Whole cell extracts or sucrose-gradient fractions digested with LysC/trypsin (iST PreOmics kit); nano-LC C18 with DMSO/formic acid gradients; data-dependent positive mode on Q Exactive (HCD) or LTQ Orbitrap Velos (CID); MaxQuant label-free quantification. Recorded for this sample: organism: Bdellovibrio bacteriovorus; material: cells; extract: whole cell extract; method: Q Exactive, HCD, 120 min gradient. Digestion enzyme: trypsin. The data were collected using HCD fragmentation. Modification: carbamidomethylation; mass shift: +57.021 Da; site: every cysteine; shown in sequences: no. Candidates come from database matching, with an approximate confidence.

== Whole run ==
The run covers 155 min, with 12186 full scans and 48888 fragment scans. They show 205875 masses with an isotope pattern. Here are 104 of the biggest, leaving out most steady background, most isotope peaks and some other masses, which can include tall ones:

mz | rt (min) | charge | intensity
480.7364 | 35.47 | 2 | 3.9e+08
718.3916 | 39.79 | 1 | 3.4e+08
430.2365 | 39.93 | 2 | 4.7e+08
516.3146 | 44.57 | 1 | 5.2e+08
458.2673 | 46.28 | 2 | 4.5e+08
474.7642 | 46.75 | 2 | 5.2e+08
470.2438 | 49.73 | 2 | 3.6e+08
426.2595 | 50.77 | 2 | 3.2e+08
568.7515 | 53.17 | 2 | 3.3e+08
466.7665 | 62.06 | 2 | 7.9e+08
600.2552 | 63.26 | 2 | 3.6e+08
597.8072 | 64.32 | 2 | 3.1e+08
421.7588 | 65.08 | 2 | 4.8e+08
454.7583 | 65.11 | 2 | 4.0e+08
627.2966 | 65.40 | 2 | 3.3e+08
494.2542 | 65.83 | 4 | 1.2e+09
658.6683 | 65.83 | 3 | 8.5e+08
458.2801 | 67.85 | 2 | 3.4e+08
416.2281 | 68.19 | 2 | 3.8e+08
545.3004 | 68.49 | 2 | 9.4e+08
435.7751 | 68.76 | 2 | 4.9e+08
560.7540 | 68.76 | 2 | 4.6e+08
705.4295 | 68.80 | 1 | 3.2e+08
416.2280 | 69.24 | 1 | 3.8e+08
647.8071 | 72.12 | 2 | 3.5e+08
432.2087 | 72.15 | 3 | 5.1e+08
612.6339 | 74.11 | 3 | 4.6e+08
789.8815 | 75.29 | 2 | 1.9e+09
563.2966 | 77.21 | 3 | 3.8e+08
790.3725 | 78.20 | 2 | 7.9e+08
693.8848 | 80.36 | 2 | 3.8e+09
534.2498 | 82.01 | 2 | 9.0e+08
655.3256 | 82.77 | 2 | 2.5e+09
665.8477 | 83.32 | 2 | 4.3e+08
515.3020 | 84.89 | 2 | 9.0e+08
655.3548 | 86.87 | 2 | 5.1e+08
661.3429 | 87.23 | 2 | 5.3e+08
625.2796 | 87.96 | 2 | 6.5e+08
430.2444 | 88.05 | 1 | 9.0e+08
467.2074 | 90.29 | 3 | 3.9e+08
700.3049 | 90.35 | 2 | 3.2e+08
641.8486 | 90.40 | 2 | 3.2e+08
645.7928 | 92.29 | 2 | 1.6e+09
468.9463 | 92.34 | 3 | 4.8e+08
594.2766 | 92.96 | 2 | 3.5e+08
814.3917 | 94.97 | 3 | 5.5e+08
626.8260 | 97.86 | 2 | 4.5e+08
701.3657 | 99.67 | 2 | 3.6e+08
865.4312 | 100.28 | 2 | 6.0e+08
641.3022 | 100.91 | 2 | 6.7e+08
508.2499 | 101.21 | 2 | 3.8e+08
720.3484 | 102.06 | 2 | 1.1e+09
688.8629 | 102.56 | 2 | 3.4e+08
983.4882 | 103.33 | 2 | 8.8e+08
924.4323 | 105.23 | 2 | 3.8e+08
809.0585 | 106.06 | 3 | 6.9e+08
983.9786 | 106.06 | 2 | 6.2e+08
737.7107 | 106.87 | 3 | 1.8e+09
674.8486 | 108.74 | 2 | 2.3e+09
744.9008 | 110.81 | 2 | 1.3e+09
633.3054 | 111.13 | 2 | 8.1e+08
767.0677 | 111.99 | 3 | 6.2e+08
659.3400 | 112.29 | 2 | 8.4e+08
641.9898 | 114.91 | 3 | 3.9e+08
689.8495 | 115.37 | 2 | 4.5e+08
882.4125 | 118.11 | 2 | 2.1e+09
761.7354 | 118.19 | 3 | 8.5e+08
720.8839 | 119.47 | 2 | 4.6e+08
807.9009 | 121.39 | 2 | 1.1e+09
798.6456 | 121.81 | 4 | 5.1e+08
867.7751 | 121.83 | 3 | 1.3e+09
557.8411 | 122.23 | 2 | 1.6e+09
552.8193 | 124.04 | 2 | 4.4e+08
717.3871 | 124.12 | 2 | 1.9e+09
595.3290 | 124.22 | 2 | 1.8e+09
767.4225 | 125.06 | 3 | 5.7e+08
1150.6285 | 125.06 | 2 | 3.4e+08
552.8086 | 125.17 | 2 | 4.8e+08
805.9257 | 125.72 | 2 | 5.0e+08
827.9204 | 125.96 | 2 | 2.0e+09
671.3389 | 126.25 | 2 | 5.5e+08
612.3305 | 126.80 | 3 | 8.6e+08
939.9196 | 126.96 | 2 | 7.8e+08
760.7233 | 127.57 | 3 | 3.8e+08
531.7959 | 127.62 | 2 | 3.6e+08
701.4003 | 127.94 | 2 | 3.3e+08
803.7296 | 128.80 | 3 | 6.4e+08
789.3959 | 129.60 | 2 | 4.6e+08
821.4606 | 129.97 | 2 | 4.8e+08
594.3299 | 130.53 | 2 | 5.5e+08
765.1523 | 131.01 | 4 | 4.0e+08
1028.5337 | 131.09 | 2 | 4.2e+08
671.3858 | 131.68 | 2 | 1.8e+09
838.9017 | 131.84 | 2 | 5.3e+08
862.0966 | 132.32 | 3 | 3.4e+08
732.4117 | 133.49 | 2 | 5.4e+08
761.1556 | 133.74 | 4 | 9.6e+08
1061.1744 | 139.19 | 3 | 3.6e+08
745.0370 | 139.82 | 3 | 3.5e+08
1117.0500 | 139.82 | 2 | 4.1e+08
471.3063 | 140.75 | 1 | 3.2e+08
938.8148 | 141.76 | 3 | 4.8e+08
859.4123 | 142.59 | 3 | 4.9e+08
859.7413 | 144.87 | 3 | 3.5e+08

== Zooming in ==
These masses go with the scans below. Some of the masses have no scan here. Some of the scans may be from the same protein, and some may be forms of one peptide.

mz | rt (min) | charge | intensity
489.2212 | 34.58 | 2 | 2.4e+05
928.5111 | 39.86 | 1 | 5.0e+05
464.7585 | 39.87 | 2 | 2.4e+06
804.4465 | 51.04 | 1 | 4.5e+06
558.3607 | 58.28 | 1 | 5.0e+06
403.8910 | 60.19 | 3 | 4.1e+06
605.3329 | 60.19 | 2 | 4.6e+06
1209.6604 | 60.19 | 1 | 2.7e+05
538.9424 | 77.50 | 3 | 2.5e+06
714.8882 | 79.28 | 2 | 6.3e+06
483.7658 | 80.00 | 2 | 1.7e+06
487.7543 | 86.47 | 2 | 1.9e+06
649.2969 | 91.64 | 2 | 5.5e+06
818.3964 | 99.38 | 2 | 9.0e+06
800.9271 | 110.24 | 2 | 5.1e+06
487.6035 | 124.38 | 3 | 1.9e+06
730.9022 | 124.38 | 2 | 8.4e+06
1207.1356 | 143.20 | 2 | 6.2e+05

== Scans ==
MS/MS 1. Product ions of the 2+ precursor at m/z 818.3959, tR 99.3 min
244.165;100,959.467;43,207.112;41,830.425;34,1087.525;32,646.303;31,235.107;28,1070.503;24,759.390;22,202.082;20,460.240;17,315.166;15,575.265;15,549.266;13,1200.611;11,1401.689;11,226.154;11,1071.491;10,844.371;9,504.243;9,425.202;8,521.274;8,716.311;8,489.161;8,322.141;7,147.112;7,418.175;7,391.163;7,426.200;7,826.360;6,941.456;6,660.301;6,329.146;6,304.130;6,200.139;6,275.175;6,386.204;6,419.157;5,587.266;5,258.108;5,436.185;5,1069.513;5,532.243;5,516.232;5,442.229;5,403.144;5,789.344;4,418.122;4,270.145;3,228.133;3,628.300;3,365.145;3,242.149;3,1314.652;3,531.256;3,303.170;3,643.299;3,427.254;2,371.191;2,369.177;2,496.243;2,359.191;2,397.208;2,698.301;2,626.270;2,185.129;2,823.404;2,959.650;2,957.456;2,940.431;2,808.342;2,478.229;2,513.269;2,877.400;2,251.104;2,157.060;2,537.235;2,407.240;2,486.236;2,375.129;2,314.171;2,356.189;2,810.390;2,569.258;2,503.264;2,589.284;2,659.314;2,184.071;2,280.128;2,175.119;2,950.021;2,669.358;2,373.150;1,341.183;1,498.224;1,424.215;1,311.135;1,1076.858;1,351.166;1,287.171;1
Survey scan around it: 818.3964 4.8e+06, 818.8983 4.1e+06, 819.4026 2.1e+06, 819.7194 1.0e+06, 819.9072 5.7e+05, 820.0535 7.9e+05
Peak annotations: 147.112 is y1 +K | 244.165 is y2 +P | 359.191 is y3 +D | 460.240 is y4 +T | 575.265 is y5 +D | 646.303 is y6 +A | 759.390 is y7 +L | 830.425 is y8 +A | 959.467 is y9 +E | 1087.525 is y10 +Q | 1200.611 is y11 +L | 1314.652 is y12 +N | 1401.689 is y13 +S | 235.107 is b2 +AY | 322.141 is b3 +S | 436.185 is b4 +N | 549.266 is b5 +L | 877.400 is b8 +QEA | 226.154 is y2-H2O | 341.183 is y3-H2O | 442.229 is y4-H2O | 628.300 is y6-H2O | 371.191 is y7-H2O++ | 941.456 is y9-H2O | 1069.513 is y10-H2O | 1070.503 is y10-NH3 | 304.130 is b3-H2O | 418.175 is b4-H2O | 419.157 is b4-NH3 | 531.256 is b5-H2O | 532.243 is b5-NH3 | 659.314 is b6-H2O | 660.301 is b6-NH3 | 789.344 is b7-NH3 | 207.112 is a2 | 521.274 is a5 | 184.071 is int(SN-H2O) | 185.129 is int(AL) | 200.139 is int(NL-CO) | 202.082 is int(SN) | 228.133 is int(NL) | 242.149 is int(LQ) | 251.104 is int(YS) | 258.108 is int(QE) | 311.135 is int(QEA-H2O) | 314.171 is int(EAL) | 315.166 is int(SNL) | 329.146 is int(QEA) | 365.145 is int(YSN) | 403.144 is int(ADTD) | 478.229 is int(YSNL)
Candidate: AYSNLQEALADTDPK (confidence 99%)

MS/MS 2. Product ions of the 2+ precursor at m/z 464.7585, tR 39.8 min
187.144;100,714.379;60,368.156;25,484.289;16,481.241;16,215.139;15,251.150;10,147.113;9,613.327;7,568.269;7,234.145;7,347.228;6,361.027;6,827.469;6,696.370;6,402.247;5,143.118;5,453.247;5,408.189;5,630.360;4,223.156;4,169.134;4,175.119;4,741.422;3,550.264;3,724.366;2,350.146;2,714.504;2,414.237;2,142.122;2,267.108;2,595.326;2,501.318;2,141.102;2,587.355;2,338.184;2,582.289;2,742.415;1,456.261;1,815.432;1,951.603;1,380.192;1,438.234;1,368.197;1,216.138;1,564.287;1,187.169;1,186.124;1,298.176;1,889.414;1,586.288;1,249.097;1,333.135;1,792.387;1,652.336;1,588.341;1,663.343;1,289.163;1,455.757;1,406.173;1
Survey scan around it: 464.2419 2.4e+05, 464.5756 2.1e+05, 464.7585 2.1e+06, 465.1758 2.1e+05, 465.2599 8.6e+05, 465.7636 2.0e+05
Peak annotations: 147.113 is y1 +K | 234.145 is y2 +S | 347.228 is y3 +L | 484.289 is y4 +H | 613.327 is y5 +E | 714.379 is y6 +T | 827.469 is y7 +L | 414.237 is y7++ | 215.139 is b2 +TL | 582.289 is b5 +TEH | 595.326 is y5-H2O | 696.370 is y6-H2O | 298.176 is b3-H2O | 187.144 is a2 | 455.757 is precursor-H2O++ | 223.156 is int(HL-CO) | 249.097 is int(EH-H2O) | 251.150 is int(HL) | 267.108 is int(EH) | 338.184 is int(HLS) | 350.146 is int(TEH-H2O) | 368.156 is int(TEH) | 380.192 is int(EHL) | 481.241 is int(LTEH)
Candidate: TLTEHLSK (confidence 99%)

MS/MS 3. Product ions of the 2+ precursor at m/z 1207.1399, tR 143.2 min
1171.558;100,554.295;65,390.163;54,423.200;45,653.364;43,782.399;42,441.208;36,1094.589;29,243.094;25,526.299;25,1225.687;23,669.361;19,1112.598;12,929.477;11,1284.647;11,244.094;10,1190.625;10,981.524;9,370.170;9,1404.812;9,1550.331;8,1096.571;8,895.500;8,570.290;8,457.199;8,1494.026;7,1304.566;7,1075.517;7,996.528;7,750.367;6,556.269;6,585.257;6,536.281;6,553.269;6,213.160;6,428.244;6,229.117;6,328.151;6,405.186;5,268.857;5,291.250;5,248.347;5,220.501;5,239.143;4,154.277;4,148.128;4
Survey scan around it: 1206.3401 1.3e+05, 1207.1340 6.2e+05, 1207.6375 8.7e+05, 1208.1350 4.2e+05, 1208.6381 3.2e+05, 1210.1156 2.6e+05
Peak annotations: none made
Candidate: unidentified

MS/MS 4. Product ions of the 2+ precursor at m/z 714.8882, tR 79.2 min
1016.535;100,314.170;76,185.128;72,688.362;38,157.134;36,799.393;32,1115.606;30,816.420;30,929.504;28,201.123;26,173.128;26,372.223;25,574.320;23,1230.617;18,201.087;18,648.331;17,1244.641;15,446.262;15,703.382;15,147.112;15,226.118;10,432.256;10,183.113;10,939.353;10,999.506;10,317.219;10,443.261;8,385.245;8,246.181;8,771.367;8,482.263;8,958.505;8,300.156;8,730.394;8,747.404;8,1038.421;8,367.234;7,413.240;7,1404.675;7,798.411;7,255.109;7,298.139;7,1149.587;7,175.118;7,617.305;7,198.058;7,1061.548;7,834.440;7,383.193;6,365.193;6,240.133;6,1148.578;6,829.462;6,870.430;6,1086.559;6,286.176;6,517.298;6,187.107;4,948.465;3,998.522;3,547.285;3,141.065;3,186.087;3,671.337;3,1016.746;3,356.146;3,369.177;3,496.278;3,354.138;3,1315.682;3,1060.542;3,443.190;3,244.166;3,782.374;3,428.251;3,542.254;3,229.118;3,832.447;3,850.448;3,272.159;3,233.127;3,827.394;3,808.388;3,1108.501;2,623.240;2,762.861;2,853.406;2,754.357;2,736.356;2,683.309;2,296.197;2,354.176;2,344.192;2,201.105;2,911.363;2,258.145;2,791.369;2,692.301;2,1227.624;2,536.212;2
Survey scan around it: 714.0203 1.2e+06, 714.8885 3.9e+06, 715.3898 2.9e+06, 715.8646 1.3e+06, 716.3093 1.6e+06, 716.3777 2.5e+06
Peak annotations: 147.112 is y1 +K | 246.181 is y2 +V | 317.219 is y3 +A | 446.262 is y4 +E | 517.298 is y5 +A | 574.320 is y6 +G | 688.362 is y7 +N | 816.420 is y8 +Q | 929.504 is y9 +L | 1016.535 is y10 +S | 1115.606 is y11 +V | 1244.641 is y12 +E | 1315.682 is y13 +A | 185.128 is b2 +LA | 314.170 is b3 +E | 413.240 is b4 +V | 428.251 is y4-H2O | 671.337 is y7-NH3 | 798.411 is y8-H2O | 799.393 is y8-NH3 | 998.522 is y10-H2O | 999.506 is y10-NH3 | 1227.624 is y12-NH3 | 482.263 is b5-H2O | 157.134 is a2 | 286.176 is a3 | 385.245 is a4 | 173.128 is int(SL-CO) | 183.113 is int(SL-H2O) | 187.107 is int(VS) | 201.087 is int(AE) | 201.123 is int(SL) | 229.118 is int(EV) | 300.156 is int(AEV)
Candidate: LAEVSLQNGAEAVK (confidence 99%)
Probable co-eluting peptide: GGASVVQHPEEAQFPYAPQK, charge 3, m/z 714.02; its peaks: 186.087 is b3 | 372.223 is y3 | 443.261 is y4 | 703.382 is y6 | 850.448 is y7 | 1404.675 is y12

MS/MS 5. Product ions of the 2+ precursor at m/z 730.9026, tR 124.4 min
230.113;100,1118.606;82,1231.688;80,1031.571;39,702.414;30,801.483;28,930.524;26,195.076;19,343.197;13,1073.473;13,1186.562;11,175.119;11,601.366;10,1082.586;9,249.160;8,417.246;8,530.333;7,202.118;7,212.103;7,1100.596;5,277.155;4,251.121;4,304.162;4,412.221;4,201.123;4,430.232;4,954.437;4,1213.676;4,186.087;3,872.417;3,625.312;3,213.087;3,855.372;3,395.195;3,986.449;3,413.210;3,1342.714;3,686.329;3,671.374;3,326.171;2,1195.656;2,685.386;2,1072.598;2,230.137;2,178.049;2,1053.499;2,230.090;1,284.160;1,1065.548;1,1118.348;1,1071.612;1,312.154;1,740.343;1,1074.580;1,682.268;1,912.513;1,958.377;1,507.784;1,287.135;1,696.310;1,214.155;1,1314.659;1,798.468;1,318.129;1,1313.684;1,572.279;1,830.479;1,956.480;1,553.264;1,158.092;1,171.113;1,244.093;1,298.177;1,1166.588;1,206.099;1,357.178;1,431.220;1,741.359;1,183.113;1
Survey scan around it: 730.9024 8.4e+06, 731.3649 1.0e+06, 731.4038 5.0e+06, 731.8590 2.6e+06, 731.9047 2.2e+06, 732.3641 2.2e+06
Peak annotations: 175.119 is y1 +R | 304.162 is y2 +E | 417.246 is y3 +L | 530.333 is y4 +L | 601.366 is y5 +A | 702.414 is y6 +T | 801.483 is y7 +V | 930.524 is y8 +E | 1031.571 is y9 +T | 1118.606 is y10 +S | 1231.688 is y11 +L | 230.113 is b2 +TQ | 343.197 is b3 +L | 430.232 is b4 +S | 158.092 is y1-NH3 | 287.135 is y2-NH3 | 685.386 is y6-NH3 | 912.513 is y8-H2O | 1100.596 is y10-H2O | 1213.676 is y11-H2O | 1342.714 is y12-NH3 | 671.374 is y12-H2O++ | 212.103 is b2-H2O | 213.087 is b2-NH3 | 326.171 is b3-NH3 | 412.221 is b4-H2O | 202.118 is a2 | 183.113 is int(LS-H2O) | 201.123 is int(LS) | 318.129 is int(STE)
Candidate: TQLSTEVTALLER (confidence 99%)
Probable co-eluting peptide: LYLSNWNYFSR, charge 2, m/z 731.86; its peaks: 277.155 is b2 | 572.279 is y4 | 686.329 is y5 | 986.449 is y7 | 1073.473 is y8 | 1186.562 is y9

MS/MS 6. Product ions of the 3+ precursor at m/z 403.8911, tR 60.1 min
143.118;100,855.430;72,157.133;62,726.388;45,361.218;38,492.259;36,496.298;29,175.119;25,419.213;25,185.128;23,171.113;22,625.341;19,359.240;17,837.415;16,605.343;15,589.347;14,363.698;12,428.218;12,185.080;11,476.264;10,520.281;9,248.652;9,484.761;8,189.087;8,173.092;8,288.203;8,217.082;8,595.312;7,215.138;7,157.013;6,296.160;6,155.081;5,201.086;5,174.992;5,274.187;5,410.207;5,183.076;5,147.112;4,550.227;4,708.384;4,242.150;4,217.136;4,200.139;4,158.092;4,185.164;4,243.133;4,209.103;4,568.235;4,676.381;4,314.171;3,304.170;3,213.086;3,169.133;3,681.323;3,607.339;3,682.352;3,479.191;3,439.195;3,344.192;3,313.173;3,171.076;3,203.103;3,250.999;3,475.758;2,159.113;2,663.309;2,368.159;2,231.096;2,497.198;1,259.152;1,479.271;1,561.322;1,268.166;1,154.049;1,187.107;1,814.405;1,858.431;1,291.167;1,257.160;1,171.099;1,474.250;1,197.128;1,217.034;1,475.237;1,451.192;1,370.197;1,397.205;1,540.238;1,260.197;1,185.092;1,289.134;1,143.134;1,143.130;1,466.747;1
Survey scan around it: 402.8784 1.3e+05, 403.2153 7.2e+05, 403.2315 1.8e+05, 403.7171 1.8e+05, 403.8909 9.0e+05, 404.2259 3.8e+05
Peak annotations: 175.119 is y1 +R | 288.203 is y2 +I | 359.240 is y3 +A | 496.298 is y4 +H | 248.652 is y4++ | 625.341 is y5 +E | 313.173 is y5++ | 726.388 is y6 +T | 363.698 is y6++ | 855.430 is y7 +E | 428.218 is y7++ | 484.761 is y8++ +I | 520.281 is y9++ +A | 171.113 is b2 +GI | 242.150 is b3 +A | 158.092 is y1-NH3 | 479.271 is y4-NH3 | 304.170 is y5-H2O++ | 708.384 is y6-H2O | 837.415 is y7-H2O | 419.213 is y7-H2O++ | 475.758 is y8-H2O++ | 143.118 is a2 | 157.133 is int(IA-CO) | 185.128 is int(IA) | 203.103 is int(ET-CO) | 209.103 is int(HA) | 213.086 is int(ET-H2O) | 215.138 is int(IE-CO) | 231.096 is int(ET) | 243.133 is int(IE) | 296.160 is int(AIE-H2O) | 314.171 is int(AIE) | 368.159 is int(TEH) | 439.195 is int(TEHA) | 497.198 is int(ETEH)
Candidate: GIAIETEHAIR (confidence 99%)

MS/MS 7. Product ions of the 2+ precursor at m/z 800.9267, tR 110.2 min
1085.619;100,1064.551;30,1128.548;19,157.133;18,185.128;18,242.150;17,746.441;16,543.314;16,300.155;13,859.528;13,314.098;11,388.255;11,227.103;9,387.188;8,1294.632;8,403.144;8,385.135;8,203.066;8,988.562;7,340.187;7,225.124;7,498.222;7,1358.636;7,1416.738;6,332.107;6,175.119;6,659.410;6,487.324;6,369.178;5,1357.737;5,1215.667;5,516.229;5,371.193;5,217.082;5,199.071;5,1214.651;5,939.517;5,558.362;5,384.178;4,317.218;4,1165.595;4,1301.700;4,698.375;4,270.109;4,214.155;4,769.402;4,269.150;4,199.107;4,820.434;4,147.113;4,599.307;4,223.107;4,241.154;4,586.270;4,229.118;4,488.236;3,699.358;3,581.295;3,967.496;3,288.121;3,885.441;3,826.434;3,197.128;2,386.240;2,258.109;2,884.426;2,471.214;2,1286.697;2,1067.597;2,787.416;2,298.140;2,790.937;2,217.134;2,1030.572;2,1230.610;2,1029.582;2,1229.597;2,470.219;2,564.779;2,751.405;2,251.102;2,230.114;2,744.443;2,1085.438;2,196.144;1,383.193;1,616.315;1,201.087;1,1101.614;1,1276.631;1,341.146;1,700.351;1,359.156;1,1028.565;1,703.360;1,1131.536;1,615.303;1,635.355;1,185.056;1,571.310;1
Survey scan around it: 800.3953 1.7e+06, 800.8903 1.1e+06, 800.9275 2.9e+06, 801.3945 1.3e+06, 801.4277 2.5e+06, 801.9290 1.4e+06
Peak annotations: 147.113 is y1 +K | 317.218 is y3 +GL | 388.255 is y4 +A | 487.324 is y5 +V | 558.362 is y6 +A | 659.410 is y7 +T | 746.441 is y8 +S | 859.528 is y9 +L | 988.562 is y10 +E | 1085.619 is y11 +P | 543.314 is y11++ | 1214.651 is y12 +E | 1301.700 is y13 +S | 185.128 is b2 +AL | 300.155 is b3 +D | 387.188 is b4 +S | 516.229 is b5 +E | 700.351 is y14-NH3++ | 369.178 is b4-H2O | 498.222 is b5-H2O | 157.133 is a2 | 488.236 is a5 | 185.056 is int(DS-H2O) | 199.071 is int(SE-H2O) | 199.107 is int(EP-CO) | 203.066 is int(DS) | 217.082 is int(SE) | 227.103 is int(EP) | 229.118 is int(LD) | 242.150 is int(AVA) | 314.098 is int(DSE-H2O) | 332.107 is int(DSE) | 340.187 is int(PEL) | 599.307 is int(PELSTA)
Candidate: ALDSEPELSTAVAGLK (confidence 99%)

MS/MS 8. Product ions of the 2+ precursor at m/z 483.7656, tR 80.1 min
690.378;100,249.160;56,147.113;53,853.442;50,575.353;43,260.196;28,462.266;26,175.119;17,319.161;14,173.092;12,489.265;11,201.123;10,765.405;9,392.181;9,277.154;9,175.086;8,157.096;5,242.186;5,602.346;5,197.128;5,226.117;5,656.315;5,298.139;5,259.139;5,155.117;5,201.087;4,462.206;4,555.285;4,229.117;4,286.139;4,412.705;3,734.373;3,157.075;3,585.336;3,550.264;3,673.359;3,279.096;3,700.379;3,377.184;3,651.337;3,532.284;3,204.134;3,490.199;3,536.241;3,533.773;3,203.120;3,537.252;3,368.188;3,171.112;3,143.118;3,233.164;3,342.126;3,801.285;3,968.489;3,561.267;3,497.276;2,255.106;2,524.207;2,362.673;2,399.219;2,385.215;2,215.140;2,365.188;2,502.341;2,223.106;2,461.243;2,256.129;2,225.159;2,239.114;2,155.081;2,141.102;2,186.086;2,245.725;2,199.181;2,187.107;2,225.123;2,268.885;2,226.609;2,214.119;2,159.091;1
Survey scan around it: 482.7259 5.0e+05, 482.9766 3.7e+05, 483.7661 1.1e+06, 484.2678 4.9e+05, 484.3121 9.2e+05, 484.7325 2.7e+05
Peak annotations: 175.119 is y1 +R | 462.266 is y4 +SVT | 575.353 is y5 +L | 690.378 is y6 +D | 853.442 is y7 +Y | 277.154 is b2 +IY | 392.181 is b3 +D | 259.139 is b2-H2O | 673.359 is b6-H2O | 249.160 is a2 | 187.107 is int(SV) | 201.123 is int(LS) | 229.117 is int(DL) | 279.096 is int(YD)
Candidate: IYDLSVTR (confidence 99%)

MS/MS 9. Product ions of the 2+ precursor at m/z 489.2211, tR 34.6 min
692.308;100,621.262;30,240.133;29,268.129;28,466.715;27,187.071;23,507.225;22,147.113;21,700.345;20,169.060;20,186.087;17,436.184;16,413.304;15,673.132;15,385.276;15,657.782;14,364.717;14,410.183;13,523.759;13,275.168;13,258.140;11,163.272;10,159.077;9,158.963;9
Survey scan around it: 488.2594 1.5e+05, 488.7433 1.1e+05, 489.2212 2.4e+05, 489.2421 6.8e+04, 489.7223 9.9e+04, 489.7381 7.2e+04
Peak annotations: 147.113 is y1 +K | 436.184 is y3 +CQ[+0.9840] | 507.225 is y4 +A | 621.262 is y5 +N | 692.308 is y6 +A | 187.071 is b2 +EG | 169.060 is b2-H2O | 268.129 is b3-H2O | 159.077 is a2 | 258.140 is a3 | 186.087 is int(AN)
Candidate: EGVANACQ[+0.9840]K (confidence 90%); else EGVAN[+0.9840]ACQK (confidence 10%)
The fragments leave the site open.

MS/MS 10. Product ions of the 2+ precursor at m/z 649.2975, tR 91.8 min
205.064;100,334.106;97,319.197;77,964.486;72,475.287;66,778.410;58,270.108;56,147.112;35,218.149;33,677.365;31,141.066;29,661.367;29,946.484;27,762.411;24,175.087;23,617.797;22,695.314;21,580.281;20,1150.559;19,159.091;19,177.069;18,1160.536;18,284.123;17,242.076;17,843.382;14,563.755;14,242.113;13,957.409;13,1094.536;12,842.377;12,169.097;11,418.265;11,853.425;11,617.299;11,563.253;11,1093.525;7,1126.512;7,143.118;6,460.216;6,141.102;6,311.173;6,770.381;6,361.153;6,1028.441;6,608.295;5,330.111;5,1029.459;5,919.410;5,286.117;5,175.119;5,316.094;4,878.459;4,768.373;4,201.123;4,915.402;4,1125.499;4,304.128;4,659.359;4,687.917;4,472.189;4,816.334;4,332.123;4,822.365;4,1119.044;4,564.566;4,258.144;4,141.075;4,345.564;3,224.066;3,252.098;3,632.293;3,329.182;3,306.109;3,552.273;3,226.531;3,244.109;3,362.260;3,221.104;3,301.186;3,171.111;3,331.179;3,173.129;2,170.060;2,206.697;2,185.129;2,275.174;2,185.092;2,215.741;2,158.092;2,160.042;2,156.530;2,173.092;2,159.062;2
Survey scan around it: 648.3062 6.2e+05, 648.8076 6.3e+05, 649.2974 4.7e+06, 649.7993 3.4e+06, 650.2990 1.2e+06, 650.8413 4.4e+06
Peak annotations: none made
Candidate: unknown

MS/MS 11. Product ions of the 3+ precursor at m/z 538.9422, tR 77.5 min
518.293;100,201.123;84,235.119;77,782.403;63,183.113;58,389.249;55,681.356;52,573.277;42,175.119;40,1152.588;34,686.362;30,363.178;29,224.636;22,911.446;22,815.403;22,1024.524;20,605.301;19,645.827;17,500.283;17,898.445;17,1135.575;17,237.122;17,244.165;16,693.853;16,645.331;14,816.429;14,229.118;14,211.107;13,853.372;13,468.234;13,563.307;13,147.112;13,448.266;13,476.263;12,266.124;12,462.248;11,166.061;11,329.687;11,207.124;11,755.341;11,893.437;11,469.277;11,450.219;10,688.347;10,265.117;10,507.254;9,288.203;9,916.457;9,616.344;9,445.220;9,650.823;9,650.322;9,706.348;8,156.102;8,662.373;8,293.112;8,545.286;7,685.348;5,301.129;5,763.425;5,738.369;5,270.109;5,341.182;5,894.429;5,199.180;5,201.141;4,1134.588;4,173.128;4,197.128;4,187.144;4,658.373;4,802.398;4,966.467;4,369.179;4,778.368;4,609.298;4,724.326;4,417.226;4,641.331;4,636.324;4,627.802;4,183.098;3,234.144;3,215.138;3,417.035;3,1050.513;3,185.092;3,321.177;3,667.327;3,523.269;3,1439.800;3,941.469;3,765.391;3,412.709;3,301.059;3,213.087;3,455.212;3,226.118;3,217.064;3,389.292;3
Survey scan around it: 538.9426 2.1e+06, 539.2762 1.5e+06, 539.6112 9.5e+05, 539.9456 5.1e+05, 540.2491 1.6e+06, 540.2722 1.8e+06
Peak annotations: 175.119 is y1 +R | 288.203 is y2 +L | 389.249 is y3 +T | 518.293 is y4 +E | 681.356 is y5 +Y | 341.182 is y5++ | 782.403 is y6 +T | 911.446 is y7 +E | 1024.524 is y8 +I | 1152.588 is y9 +Q | 645.331 is y10++ +H | 693.853 is y11++ +P | 229.118 is b2 +EV | 500.283 is y4-H2O | 893.437 is y7-H2O | 894.429 is y7-NH3 | 1134.588 is y9-H2O | 636.324 is y10-H2O++ | 211.107 is b2-H2O | 445.220 is b4-H2O | 573.277 is b5-H2O | 686.362 is b6-H2O | 815.403 is b7-H2O | 916.457 is b8-H2O | 201.123 is a2 | 187.144 is int(TL-CO) | 197.128 is int(VP) | 207.124 is int(PH-CO) | 215.138 is int(TL) | 235.119 is int(PH) | 237.122 is int(TY-CO) | 265.117 is int(TY) | 266.124 is int(HQ) | 293.112 is int(YE) | 363.178 is int(PHQ) | 462.248 is int(VPHQ) | 476.263 is int(PHQI) | 605.301 is int(PHQIE) | 706.348 is int(PHQIET) | 645.827 is y10++ isotope
Candidate: EVPHQIETYETLR (confidence 99%)

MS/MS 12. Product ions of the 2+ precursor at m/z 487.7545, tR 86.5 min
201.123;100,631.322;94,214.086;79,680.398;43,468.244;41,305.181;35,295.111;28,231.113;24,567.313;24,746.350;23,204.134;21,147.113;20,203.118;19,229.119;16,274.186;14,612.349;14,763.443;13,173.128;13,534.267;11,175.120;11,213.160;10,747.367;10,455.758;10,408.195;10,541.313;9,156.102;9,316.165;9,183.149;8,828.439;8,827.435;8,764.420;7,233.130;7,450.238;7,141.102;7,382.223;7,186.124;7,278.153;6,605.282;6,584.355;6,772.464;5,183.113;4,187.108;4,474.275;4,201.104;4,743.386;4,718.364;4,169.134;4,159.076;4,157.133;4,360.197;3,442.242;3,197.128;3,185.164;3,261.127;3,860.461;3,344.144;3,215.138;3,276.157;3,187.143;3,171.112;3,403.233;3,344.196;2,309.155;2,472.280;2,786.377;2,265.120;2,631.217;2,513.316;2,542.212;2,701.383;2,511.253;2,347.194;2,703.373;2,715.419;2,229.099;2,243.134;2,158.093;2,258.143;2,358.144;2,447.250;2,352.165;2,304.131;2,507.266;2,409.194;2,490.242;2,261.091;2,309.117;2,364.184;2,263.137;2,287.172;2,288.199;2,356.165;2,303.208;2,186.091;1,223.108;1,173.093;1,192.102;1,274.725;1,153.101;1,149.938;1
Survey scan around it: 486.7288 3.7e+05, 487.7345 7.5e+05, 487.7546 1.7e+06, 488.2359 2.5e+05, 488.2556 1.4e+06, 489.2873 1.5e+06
Peak annotations: 147.113 is y1 +K | 204.134 is y2 +G | 305.181 is y3 +T | 468.244 is y4 +Y | 567.313 is y5 +V | 680.398 is y6 +L | 827.435 is y7 +M[+15.9949] | 295.111 is b2 +FM[+15.9949] | 408.195 is b3 +L | 507.266 is b4 +V | 186.124 is y2-H2O | 187.108 is y2-NH3 | 287.172 is y3-H2O | 450.238 is y4-H2O | 231.113 is b2-CH4SO | 344.196 is b3-CH4SO | 455.758 is precursor-CH4SO++ | 360.197 is int(M[+15.9949]LV) | 364.184 is int(VYT) | 828.439 is y7 isotope
Candidate: FM[+15.9949]LVYTGK (confidence 99%)

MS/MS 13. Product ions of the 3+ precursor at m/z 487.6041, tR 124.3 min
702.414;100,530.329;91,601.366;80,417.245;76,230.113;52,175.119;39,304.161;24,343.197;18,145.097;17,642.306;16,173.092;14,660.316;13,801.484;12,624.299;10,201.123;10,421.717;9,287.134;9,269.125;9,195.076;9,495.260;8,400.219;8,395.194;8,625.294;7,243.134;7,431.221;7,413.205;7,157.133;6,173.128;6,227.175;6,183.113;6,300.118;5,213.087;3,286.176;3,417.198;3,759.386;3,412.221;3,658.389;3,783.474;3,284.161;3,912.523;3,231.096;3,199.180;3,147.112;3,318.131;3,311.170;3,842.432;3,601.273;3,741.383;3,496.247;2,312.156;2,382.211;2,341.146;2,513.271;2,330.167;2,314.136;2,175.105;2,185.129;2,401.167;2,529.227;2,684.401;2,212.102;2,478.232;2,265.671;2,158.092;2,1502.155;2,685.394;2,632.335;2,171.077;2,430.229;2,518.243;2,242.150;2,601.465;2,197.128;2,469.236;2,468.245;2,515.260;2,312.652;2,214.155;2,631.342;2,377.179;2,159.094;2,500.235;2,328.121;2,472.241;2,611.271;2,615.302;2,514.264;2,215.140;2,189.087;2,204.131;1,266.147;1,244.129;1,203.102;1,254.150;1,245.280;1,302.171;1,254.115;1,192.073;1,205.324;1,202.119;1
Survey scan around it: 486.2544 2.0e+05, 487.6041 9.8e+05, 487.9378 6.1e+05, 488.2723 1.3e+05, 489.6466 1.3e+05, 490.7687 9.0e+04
The same neutral mass as scan 5, in a different charge state and at about the same time. The peaks in common include that scan's b4, y1, y2, y3, y4, y5, y6 and y7.
Peak annotations: 175.119 is y1 +R | 304.161 is y2 +E | 417.245 is y3 +L | 530.329 is y4 +L | 265.671 is y4++ | 601.366 is y5 +A | 702.414 is y6 +T | 801.484 is y7 +V | 230.113 is b2 +TQ | 343.197 is b3 +L | 430.229 is b4 +S | 660.316 is b6 +TE | 759.386 is b7 +V | 158.092 is y1-NH3 | 287.134 is y2-NH3 | 400.219 is y3-NH3 | 684.401 is y6-H2O | 783.474 is y7-H2O | 912.523 is y8-H2O | 212.102 is b2-H2O | 213.087 is b2-NH3 | 412.221 is b4-H2O | 413.205 is b4-NH3 | 513.271 is b5-H2O | 642.306 is b6-H2O | 741.383 is b7-H2O | 842.432 is b8-H2O | 202.119 is a2 | 145.097 is int(TA-CO) | 157.133 is int(AL-CO) | 171.077 is int(ST-H2O) | 173.092 is int(TA) | 173.128 is int(LS-CO) | 183.113 is int(LS-H2O) | 185.129 is int(AL) | 189.087 is int(ST) | 199.180 is int(LL-CO) | 201.123 is int(LS) | 203.102 is int(TE-CO) | 214.155 is int(QL-CO) | 215.140 is int(LE-CO) | 227.175 is int(LL) | 231.096 is int(TE) | 242.150 is int(QL) | 243.134 is int(LE) | 284.161 is int(LST-H2O) | 286.176 is int(TAL) | 300.118 is int(STE-H2O) | 302.171 is int(LST) | 312.156 is int(TEV-H2O) | 318.131 is int(STE) | 330.167 is int(TEV) | 417.198 is int(STEV)
Candidate: TQLSTEVTALLER (confidence 99%)

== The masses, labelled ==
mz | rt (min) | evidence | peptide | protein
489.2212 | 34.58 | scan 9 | EGVANACQ[+0.9840]K (site uncertain) | lmbP
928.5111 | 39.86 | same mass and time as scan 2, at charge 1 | TLTEHLSK | Putative general secretion pathway protein I (Q6MMN7)
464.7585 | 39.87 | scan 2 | TLTEHLSK | Putative general secretion pathway protein I (Q6MMN7)
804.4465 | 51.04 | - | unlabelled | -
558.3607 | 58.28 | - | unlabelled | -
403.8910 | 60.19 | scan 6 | GIAIETEHAIR | lmbP
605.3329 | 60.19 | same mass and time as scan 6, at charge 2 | GIAIETEHAIR | lmbP
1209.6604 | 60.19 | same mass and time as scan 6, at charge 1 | GIAIETEHAIR | lmbP
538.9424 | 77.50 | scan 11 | EVPHQIETYETLR | TPR-domain containing protein (Q6MRG0)
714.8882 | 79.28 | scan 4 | LAEVSLQNGAEAVK | lmbP
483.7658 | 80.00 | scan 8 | IYDLSVTR | TPR-domain containing protein (Q6MRG0)
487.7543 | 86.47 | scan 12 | FM[+15.9949]LVYTGK | lmbP
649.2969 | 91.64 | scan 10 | unlabelled | -
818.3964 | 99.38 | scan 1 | AYSNLQEALADTDPK | lmbP
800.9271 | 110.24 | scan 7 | ALDSEPELSTAVAGLK | TPR-domain containing protein (Q6MRG0)
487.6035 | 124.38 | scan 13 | TQLSTEVTALLER | Putative general secretion pathway protein I (Q6MMN7)
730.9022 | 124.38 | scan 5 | TQLSTEVTALLER | Putative general secretion pathway protein I (Q6MMN7)
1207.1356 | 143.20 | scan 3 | unlabelled | -

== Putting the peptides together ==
- Scans 1, 4, 6, 9 and 12: 5 peptides of Galactokinase (lmbP, Q6MP39). These scans cover residues 66-80, 194-201, 232-242, 275-288 and 308-316 of its 330 residues.
- Scans 2, 5 and 13: 2 peptides of Putative general secretion pathway protein I (Bd1589, Q6MMN7). These scans cover residues 39-51 and 118-125 of its 166 residues.
- Scans 7, 8 and 11: 3 peptides of TPR-domain containing protein (Bd0126, Q6MRG0). These scans cover residues 90-105, 115-127 and 196-203 of its 264 residues.